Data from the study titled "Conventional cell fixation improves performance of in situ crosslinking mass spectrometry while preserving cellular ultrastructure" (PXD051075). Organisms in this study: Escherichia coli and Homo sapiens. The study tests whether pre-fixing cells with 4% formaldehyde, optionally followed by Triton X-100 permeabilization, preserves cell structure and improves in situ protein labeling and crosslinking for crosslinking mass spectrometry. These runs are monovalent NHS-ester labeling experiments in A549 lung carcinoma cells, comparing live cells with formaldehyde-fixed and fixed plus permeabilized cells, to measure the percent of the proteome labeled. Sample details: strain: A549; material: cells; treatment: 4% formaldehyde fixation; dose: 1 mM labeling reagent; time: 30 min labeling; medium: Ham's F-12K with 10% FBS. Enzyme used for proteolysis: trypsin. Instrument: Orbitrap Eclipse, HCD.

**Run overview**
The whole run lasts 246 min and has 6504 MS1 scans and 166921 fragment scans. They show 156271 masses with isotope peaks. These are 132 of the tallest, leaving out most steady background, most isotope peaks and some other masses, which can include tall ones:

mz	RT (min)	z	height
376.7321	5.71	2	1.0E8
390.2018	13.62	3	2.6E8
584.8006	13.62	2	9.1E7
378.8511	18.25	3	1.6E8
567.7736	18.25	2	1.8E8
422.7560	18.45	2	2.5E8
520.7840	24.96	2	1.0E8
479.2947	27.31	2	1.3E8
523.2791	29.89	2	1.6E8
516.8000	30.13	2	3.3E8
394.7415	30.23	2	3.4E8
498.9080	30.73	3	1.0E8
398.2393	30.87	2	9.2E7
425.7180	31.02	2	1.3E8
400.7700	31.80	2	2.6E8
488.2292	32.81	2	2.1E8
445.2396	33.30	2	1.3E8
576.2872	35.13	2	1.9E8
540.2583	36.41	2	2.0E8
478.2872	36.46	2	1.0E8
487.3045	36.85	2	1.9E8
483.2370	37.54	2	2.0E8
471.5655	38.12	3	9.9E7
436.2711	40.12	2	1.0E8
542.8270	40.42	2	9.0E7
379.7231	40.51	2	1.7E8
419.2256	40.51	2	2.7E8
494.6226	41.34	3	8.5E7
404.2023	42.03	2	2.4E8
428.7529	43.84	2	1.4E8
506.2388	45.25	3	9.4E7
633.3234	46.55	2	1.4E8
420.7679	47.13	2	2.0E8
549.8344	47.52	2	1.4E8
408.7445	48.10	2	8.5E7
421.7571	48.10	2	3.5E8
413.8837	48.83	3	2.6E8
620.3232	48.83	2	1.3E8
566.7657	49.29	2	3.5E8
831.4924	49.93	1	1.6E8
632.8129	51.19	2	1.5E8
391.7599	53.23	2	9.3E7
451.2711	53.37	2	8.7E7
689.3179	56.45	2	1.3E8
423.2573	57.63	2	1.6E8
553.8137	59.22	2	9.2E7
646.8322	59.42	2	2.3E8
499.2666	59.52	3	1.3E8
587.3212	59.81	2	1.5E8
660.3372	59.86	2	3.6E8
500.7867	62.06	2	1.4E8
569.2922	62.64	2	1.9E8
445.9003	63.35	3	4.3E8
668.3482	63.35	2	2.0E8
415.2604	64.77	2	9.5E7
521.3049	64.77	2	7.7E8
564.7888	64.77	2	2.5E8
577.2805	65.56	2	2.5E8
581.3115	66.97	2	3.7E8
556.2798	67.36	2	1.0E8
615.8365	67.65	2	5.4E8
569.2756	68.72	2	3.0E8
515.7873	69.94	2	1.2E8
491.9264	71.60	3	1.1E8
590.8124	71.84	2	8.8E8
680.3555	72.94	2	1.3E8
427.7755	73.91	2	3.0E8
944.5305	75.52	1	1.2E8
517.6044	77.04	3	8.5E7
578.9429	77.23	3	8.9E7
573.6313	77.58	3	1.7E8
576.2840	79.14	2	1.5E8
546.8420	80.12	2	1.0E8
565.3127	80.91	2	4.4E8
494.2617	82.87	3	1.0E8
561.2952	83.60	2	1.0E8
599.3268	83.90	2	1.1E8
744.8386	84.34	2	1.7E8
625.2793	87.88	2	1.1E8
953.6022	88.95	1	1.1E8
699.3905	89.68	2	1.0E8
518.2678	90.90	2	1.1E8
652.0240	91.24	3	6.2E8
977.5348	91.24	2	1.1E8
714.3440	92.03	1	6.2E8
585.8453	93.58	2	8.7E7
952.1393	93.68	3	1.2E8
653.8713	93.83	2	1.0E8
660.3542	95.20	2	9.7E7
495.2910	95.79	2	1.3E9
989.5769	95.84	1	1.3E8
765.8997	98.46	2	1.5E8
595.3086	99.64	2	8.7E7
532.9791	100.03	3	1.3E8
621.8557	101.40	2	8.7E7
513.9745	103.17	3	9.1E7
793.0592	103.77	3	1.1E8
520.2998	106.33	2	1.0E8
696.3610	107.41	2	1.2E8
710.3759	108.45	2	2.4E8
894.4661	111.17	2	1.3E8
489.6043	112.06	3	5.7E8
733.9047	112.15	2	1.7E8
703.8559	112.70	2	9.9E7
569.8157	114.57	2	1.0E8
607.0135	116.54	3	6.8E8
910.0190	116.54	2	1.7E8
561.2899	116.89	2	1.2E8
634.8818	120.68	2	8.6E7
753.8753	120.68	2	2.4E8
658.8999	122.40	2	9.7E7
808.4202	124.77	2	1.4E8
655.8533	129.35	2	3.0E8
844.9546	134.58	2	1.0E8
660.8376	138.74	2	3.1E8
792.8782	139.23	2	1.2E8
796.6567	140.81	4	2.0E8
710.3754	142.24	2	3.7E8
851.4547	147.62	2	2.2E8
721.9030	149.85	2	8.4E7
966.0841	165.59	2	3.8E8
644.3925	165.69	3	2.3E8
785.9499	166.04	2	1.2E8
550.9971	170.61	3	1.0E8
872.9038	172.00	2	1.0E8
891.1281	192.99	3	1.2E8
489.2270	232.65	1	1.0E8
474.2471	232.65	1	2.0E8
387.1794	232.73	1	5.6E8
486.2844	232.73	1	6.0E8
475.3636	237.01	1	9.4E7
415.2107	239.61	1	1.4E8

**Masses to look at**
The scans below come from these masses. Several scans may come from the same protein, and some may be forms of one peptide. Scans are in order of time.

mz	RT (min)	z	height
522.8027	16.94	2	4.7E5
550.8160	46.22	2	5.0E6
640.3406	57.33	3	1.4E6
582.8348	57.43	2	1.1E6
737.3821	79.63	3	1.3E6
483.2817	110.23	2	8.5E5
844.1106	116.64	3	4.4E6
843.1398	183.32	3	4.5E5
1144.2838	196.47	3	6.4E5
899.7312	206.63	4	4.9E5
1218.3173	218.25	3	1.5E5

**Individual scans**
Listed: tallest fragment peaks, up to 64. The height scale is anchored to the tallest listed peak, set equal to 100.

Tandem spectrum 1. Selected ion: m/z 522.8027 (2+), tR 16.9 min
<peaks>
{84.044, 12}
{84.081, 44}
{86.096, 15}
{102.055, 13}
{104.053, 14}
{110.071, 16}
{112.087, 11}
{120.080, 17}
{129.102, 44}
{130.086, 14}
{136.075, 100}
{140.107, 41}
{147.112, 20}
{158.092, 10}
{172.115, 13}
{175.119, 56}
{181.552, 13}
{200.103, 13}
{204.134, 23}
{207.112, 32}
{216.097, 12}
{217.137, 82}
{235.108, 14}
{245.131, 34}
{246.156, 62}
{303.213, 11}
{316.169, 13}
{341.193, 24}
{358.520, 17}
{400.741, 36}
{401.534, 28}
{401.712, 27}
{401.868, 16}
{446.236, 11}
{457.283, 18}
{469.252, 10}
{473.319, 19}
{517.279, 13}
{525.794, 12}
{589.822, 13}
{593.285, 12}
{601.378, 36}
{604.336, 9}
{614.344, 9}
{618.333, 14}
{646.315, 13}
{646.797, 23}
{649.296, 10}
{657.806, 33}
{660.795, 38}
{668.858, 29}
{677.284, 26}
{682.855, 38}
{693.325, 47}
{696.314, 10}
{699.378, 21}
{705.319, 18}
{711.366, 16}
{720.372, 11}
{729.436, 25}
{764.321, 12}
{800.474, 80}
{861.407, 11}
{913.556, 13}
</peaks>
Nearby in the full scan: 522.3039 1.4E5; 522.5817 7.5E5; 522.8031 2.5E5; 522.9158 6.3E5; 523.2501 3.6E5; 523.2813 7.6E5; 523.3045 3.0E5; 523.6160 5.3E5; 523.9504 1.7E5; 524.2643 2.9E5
Peak labels: y1 = 175.119, y2 = 303.213, y4 = 473.319, y5 = 601.378, y6 = 729.436, y7 = 800.474, y7²⁺ = 400.741, y8 = 913.556, y8²⁺ = 457.283, b2 = 245.131, b3 = 316.169, y1-NH3 = 158.092, a2 = 217.137, Imm-Q-NH3 = 84.044, Imm-K-NH3 = 84.081, Imm-L/I = 86.096, Imm-M = 104.053, Imm-R-NH3 = 112.087
Candidate peptides:
* MLAQQAVKR	99%
Likely also present: YAEERDRAEAEAR, 3+, precursor 522.58. Ions: b2 = 235.108, y2 = 246.156, y4 = 446.236, y6 = 646.315, b5 = 649.296, b6 = 764.321

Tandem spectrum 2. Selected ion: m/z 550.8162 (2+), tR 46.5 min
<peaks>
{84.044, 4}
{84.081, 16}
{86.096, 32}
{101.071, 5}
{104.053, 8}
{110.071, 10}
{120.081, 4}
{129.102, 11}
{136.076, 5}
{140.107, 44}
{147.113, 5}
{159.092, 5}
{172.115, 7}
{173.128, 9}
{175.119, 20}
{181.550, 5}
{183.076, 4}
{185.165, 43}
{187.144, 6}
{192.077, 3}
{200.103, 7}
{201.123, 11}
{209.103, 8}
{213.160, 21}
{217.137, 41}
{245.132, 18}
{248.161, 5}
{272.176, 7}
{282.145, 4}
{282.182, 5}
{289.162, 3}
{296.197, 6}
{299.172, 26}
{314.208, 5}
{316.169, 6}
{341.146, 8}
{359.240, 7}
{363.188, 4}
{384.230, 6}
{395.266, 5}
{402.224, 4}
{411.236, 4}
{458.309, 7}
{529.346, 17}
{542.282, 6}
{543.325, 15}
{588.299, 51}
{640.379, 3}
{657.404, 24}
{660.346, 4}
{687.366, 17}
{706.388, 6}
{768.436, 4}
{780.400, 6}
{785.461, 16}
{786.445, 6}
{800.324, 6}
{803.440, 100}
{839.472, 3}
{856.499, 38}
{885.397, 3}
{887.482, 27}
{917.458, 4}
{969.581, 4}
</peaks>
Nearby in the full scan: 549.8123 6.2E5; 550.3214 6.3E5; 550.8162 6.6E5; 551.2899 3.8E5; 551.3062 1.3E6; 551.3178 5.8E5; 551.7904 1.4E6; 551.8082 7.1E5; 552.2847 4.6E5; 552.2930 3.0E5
Relative to scan 1, the neutral mass is about 56.03 Da heavier. Recurring here: scan 1's b2, b3 and y1. Moved by the same mass: scan 1's y2 to 359.240, y4 to 529.346, y5 to 657.404, y6 to 785.461, y7 to 856.499.
Peak labels: y1 = 175.119, y2 = 359.240, y3 = 458.309, y4 = 529.346, y5 = 657.404, y6 = 785.461, y7 = 856.499, y8 = 969.581, b2 = 245.132, b3 = 316.169, y5-NH3 = 640.379, y6-NH3 = 768.436, y7-NH3 = 839.472, a2 = 217.137, internal QAV = 299.172, Imm-Q-NH3 = 84.044, Imm-L/I = 86.096, Imm-Q = 101.071, Imm-M = 104.053
Candidate peptides:
* MLAQQAVK(prop)R	90%

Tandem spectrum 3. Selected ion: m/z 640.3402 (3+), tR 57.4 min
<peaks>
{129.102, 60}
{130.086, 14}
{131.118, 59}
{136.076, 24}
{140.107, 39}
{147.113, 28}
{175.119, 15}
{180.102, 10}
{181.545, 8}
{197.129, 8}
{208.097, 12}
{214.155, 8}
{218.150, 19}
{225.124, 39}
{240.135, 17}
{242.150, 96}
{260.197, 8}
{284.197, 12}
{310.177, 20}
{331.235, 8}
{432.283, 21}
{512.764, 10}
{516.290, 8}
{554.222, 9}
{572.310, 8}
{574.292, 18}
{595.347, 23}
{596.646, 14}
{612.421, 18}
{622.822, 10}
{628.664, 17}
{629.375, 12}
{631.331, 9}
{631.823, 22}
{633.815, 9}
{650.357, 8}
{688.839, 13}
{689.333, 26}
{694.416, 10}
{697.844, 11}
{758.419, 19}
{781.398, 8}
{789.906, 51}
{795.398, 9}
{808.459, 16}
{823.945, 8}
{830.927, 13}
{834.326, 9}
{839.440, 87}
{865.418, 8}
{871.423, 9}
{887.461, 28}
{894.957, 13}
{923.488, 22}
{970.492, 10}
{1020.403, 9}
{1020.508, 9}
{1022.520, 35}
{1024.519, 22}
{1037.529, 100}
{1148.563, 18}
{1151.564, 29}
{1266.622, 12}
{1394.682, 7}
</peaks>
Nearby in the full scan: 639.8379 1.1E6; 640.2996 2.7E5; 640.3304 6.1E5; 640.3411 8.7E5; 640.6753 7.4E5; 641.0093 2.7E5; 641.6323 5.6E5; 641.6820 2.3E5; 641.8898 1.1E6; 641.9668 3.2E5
Peak labels: y1 = 175.119, y4 = 516.290, y5 = 629.375, y6 = 758.419, y7 = 887.461, y8 = 1024.519, y8²⁺ = 512.764, y10 = 1266.622, y10²⁺ = 633.815, y11 = 1394.682, y11²⁺ = 697.844, y12²⁺ = 789.906, y13²⁺ = 839.440, b2 = 242.150, y11-H2O²⁺ = 688.839, y11-NH3²⁺ = 689.333, y12-NH3²⁺ = 781.398, y13-NH3²⁺ = 830.927, y14-NH3²⁺ = 894.957, b2-NH3 = 225.124, a2 = 214.155
Candidate peptides:
* LQVK(prop)QNQHEELQNVR	90%

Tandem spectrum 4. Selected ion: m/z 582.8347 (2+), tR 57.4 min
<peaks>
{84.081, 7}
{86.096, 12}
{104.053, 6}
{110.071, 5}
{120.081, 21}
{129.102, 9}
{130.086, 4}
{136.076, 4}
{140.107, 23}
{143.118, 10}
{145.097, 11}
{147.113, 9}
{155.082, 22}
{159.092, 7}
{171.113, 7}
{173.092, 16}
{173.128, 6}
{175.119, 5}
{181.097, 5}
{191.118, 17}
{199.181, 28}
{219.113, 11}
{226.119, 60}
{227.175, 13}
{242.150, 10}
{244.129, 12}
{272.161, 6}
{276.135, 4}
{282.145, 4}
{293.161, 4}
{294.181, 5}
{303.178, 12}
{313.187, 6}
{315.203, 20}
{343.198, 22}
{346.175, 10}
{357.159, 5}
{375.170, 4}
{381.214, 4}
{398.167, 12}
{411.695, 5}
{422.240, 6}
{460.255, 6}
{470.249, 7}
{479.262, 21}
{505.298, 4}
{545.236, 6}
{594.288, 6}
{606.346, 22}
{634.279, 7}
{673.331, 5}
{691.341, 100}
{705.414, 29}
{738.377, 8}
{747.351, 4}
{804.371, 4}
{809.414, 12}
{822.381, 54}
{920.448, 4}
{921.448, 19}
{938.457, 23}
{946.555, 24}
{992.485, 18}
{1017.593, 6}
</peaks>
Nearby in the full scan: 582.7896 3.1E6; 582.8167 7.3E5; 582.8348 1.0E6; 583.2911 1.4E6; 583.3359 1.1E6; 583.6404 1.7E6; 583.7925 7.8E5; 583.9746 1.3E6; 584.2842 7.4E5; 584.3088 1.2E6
Peak labels: y1 = 147.113, y5 = 505.298, y6 = 606.346, y7 = 705.414, y9 = 946.555, y10 = 1017.593, b2 = 219.113, b3 = 276.135, b4 = 460.255, b7²⁺ = 381.214, y1-H2O = 129.102, y1-NH3 = 130.086, y3-H2O = 315.203, a2 = 191.118, internal AGK(prop) = 313.187, Imm-K-NH3 = 84.081, Imm-F = 120.081
Candidate peptides:
* FAGK(prop)VTTASVK	90%

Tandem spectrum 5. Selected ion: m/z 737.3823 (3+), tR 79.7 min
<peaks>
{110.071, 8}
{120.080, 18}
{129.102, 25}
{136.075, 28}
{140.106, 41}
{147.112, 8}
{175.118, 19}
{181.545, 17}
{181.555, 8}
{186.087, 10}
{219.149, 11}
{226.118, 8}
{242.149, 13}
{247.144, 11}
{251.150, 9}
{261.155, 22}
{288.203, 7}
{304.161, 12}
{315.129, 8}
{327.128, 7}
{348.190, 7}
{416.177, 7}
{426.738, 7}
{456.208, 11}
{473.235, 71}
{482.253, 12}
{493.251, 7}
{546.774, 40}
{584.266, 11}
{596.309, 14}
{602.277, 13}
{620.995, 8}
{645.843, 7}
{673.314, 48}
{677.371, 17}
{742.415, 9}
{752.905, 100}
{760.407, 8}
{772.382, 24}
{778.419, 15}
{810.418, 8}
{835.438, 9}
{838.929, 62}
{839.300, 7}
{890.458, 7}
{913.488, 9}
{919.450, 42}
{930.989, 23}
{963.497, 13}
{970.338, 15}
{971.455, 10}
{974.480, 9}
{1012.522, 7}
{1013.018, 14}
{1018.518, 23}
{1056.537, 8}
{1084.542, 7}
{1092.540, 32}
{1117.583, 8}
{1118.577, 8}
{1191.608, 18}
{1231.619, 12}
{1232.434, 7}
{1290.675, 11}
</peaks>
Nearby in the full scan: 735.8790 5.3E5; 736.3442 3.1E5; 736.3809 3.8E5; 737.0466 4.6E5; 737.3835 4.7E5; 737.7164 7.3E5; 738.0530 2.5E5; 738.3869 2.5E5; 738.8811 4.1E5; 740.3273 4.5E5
Peak labels: y1 = 147.112, y2 = 261.155, y4 = 473.235, y5 = 602.277, y6 = 673.314, y7 = 772.382, y8 = 919.450, y9 = 1018.518, y10 = 1117.583, b2 = 251.150, b4 = 493.251, b5 = 677.371, b6 = 778.419, b7 = 835.438, b8 = 963.497, b8²⁺ = 482.253, b9 = 1092.540, b9²⁺ = 546.774, b10 = 1191.608, b10²⁺ = 596.309, b11 = 1290.675, b11²⁺ = 645.843, y1-H2O = 129.102, y4-NH3 = 456.208, y5-H2O = 584.266, b6-H2O = 760.407, internal GQ = 186.087, internal VF-CO = 219.149, internal VF = 247.144, internal GQE = 315.129, internal PDN = 327.128, internal TGQE = 416.177, Imm-H = 110.071, Imm-F = 120.080, y10 isotope = 1118.577
Candidate peptides:
* LHNQK(prop)TGQEVVFVAEPDNK as its M+1 isotope	90%

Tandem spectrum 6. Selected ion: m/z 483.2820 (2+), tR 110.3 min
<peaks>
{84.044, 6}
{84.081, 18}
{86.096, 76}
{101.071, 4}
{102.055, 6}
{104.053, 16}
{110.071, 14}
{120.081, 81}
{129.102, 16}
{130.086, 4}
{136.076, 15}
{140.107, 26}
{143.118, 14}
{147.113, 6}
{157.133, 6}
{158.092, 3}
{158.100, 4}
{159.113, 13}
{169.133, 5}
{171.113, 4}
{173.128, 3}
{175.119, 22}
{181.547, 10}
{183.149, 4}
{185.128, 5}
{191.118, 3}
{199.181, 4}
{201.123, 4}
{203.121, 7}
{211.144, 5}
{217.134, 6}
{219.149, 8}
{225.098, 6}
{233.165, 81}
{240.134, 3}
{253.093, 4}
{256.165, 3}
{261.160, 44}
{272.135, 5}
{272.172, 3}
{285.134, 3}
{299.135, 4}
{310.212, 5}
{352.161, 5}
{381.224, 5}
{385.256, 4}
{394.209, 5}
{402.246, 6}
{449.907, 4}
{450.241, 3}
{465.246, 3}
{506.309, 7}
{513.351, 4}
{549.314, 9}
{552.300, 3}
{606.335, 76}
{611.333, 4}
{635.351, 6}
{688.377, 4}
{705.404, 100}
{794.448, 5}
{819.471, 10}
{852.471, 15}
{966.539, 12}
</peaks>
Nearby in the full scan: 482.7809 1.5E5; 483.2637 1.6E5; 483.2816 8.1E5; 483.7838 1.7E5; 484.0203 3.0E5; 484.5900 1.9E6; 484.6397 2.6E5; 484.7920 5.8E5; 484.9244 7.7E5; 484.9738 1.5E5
Peak labels: y1 = 175.119, y3 = 402.246, y4 = 549.314, y5 = 606.335, y6 = 705.404, y7 = 852.471, b2 = 261.160, y1-NH3 = 158.092, y2-NH3 = 272.135, y6-NH3 = 688.377, a2 = 233.165, Imm-L/I = 86.096, Imm-F = 120.081
Candidate peptides:
* LFVGFLNR	95%

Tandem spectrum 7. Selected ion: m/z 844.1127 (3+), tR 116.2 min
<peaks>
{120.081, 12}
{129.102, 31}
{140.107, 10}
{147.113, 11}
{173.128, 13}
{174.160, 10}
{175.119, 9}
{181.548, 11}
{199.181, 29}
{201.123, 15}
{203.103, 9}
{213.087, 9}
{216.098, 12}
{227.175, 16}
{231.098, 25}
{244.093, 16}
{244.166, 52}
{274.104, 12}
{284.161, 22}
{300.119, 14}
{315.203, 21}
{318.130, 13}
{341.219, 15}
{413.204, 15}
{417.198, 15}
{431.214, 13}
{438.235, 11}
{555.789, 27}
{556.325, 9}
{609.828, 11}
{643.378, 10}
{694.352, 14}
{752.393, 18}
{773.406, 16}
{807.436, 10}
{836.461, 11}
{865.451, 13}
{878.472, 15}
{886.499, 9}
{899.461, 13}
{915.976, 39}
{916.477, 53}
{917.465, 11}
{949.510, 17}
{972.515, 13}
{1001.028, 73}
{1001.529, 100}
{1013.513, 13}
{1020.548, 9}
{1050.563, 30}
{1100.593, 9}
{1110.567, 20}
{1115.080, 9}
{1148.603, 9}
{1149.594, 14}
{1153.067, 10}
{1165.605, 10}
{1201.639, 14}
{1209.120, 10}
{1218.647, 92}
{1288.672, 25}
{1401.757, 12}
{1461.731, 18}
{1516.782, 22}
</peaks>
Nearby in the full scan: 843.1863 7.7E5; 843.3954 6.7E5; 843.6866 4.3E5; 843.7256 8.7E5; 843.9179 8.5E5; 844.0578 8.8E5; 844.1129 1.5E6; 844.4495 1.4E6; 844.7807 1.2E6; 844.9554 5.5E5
Peak labels: y1 = 147.113, y2 = 244.166, y3 = 315.203, y6 = 643.378, y8 = 886.499, y9 = 1001.529, y10 = 1100.593, y11 = 1201.639, y12 = 1288.672, y13 = 1401.757, y14 = 1516.782, y16²⁺ = 865.451, y17²⁺ = 915.976, y18²⁺ = 972.515, y19²⁺ = 1001.028, y20²⁺ = 1050.563, y21²⁺ = 1115.080, y22²⁺ = 1165.605, y23²⁺ = 1209.120, b2 = 201.123, b4 = 431.214, y1-H2O = 129.102, b3-H2O = 284.161, b4-H2O = 413.204, a2 = 173.128, internal TE-CO = 203.103, internal TE-H2O = 213.087, internal TN = 216.098, internal TE = 231.098, internal DQ = 244.093, internal STE-H2O = 300.119, internal STE = 318.130, internal STEV = 417.198, y17²⁺ isotope = 916.477
Candidate peptides:
* ISTEVGITNVDLSTVDKDQSIAPK	99%

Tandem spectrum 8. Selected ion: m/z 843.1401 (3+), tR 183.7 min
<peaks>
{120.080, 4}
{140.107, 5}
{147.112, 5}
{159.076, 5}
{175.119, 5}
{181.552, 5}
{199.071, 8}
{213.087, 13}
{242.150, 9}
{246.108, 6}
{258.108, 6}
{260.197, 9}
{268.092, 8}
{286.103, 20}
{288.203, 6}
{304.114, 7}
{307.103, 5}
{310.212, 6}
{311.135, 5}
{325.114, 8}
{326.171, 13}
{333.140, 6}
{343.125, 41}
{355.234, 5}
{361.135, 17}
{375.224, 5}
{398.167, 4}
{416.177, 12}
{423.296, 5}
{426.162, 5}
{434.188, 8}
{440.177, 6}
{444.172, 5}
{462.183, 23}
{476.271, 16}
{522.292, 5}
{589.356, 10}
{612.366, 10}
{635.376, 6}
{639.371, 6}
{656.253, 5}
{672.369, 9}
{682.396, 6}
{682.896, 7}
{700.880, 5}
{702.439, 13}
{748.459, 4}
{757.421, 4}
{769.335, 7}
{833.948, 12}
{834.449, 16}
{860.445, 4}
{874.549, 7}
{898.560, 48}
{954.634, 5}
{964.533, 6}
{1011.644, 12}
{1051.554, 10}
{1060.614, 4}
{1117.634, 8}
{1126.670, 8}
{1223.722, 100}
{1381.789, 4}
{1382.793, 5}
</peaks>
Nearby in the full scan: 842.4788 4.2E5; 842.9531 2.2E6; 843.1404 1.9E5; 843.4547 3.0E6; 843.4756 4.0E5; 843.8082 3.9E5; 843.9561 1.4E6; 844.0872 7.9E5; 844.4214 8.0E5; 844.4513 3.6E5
Peak labels: no assignments
Candidate peptides: no peptide assigned

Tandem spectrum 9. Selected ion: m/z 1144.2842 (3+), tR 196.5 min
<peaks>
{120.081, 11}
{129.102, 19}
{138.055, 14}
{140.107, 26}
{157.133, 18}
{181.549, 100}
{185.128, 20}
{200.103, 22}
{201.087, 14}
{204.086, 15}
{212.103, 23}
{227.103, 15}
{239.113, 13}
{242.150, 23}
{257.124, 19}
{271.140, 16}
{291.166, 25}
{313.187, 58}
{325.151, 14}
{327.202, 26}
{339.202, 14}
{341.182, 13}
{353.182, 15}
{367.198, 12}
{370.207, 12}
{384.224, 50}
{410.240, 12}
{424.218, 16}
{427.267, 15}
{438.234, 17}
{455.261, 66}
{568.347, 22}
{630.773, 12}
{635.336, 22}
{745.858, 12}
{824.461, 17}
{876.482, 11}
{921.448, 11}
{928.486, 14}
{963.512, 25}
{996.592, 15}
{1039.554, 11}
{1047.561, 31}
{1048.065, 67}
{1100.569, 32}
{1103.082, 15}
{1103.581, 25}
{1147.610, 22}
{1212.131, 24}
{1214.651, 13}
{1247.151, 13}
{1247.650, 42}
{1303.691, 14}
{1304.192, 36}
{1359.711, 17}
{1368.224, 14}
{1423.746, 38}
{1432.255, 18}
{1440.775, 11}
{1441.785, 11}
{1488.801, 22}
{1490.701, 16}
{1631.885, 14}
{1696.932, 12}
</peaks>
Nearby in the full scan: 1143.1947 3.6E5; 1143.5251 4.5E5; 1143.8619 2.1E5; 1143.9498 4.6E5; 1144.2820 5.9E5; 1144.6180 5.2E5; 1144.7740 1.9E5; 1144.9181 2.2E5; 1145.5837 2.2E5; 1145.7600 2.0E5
Peak labels: y3 = 291.166, y7 = 635.336, y9 = 876.482, y10 = 963.512, y11 = 1100.569, y14 = 1440.775, y16 = 1696.932, y20²⁺ = 1048.065, y22²⁺ = 1147.610, y23²⁺ = 1212.131, y24²⁺ = 1247.650, y25²⁺ = 1304.192, y26²⁺ = 1368.224, y27²⁺ = 1432.255, y28²⁺ = 1488.801, b2 = 185.128, b3 = 313.187, b4 = 384.224, b5 = 455.261, b6 = 568.347, b8 = 824.461, y1-H2O = 129.102, y14-NH3 = 1423.746, y20-NH3²⁺ = 1039.554, y21-H2O²⁺ = 1103.082, y21-NH3²⁺ = 1103.581, y26-NH3²⁺ = 1359.711, b4-NH3 = 367.198, b5-NH3 = 438.234, a2 = 157.133, a5 = 427.267, internal QA = 200.103, internal AE = 201.087, internal PE = 227.103, internal LQ = 242.150, internal QQ = 257.124, internal QAA = 271.140, internal IQQ = 370.207, y14 isotope = 1441.785
Candidate peptides:
* ALQAAIQQLAEAQPEATAK(cam)NLLHSLQSSGIGSK	70%

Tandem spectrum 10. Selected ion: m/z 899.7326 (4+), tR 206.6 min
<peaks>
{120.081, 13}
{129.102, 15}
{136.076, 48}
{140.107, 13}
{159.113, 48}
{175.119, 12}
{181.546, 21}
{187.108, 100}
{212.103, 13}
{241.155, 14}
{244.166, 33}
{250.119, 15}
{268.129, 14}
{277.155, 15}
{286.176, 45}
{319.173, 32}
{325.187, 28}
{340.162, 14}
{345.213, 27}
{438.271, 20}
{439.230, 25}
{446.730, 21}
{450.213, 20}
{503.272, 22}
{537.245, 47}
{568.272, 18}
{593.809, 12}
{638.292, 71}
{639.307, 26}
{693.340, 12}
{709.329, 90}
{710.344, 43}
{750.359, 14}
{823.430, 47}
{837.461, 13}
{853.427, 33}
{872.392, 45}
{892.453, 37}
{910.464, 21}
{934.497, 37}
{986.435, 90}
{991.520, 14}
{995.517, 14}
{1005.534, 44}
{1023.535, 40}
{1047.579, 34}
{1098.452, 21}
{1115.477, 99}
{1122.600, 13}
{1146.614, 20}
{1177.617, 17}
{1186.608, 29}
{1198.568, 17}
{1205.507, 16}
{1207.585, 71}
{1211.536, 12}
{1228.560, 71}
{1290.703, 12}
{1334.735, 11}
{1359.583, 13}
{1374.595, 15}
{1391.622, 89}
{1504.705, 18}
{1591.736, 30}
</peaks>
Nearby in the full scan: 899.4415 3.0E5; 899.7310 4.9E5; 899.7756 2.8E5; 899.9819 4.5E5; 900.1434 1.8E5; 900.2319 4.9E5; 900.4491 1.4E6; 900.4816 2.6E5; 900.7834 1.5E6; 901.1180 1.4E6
Peak labels: y2 = 244.166, y3 = 345.213, y8 = 934.497, y9 = 1047.579, y27³⁺ = 991.520, b2 = 212.103, b3 = 325.187, b4 = 438.271, b7 = 837.461, b9 = 1023.535, b10 = 1122.600, b12 = 1334.735, y1-H2O = 129.102, Imm-F = 120.081
Candidate peptides:
* NPILWNVADVVIKFPEEEAPSTVLSQNLFTPK	90%
Likely also present: SVVPGGGAVEAALSIYLENYATSMGSR, 3+, precursor 900.45. Ions: y1 = 175.119, b2 = 187.108, b3 = 286.176, y3 = 319.173, y4 = 450.213, y5 = 537.245, y6 = 638.292, y7 = 709.329, y8 = 872.392, y9 = 986.435, b12 = 995.517, y10 = 1115.477, y11 = 1228.560, y12 = 1391.622, y13 = 1504.705, y14 = 1591.736

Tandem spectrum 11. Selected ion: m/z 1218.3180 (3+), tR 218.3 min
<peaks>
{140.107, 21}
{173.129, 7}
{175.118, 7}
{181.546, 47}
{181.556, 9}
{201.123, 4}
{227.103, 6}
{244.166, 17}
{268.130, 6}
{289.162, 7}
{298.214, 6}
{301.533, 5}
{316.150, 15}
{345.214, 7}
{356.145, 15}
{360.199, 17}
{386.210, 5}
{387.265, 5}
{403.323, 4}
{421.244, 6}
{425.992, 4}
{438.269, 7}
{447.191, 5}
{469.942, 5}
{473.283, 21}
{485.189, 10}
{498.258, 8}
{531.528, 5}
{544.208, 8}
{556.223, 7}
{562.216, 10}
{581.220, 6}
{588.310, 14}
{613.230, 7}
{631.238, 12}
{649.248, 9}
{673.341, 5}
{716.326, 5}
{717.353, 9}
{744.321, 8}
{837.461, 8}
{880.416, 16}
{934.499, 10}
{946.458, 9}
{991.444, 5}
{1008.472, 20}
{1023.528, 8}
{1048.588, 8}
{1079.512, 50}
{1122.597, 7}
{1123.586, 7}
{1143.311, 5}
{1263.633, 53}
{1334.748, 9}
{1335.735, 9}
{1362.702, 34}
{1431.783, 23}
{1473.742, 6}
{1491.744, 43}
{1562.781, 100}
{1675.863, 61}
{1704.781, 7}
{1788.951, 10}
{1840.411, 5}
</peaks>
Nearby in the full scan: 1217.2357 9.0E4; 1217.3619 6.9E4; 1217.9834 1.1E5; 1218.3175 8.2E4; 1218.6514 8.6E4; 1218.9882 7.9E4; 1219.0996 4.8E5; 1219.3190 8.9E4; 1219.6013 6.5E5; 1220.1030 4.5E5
Peak labels: y2 = 244.166, y3 = 345.214, y8 = 934.499, y13 = 1431.783, b4 = 438.269, b7 = 837.461, b9 = 1023.528, b10 = 1122.597, b12 = 1334.748, b4-NH3 = 421.244
Candidate peptides:
* NPILWNVADVVIK(prop)FPEEEAPSTVLSQNLFTPK as its M+1 isotope	35%
* NPILWNVADVVIKFPEEEAPSTVLSQNLFTPK(prop) as its M+1 isotope	5%
Localization is not certain.

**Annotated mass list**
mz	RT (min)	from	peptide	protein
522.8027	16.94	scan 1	MLAQQAVKR	RPN2
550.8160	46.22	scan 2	MLAQQAVK(prop)R	RPN2
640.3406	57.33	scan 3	LQVK(prop)QNQHEELQNVR	ATL2
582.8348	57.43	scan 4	FAGK(prop)VTTASVK	GCN1
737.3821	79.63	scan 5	LHNQK(prop)TGQEVVFVAEPDNK as its M+1 isotope	RPN2
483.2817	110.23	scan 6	LFVGFLNR	SMPD4
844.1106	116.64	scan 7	ISTEVGITNVDLSTVDKDQSIAPK	RPN2
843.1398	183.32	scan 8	no label	-
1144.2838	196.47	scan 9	ALQAAIQQLAEAQPEATAK(cam)NLLHSLQSSGIGSK (uncertain)	GCN1, if the peptide is right
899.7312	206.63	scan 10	NPILWNVADVVIKFPEEEAPSTVLSQNLFTPK	RPN2
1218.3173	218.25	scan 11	NPILWNVADVVIK(prop)FPEEEAPSTVLSQNLFTPK as its M+1 isotope (only a guess)	RPN2, if the peptide is right

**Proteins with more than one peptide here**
- Scans 1, 2, 5, 7 and 10: 4 peptides of Dolichyl-diphosphooligosaccharide--protein glycosyltransferase subunit 2 (RPN2, P04844). These scans cover residues 369-392, 438-456, 492-523 and 620-628 of its 631 residues. Scan 11 may belong here too.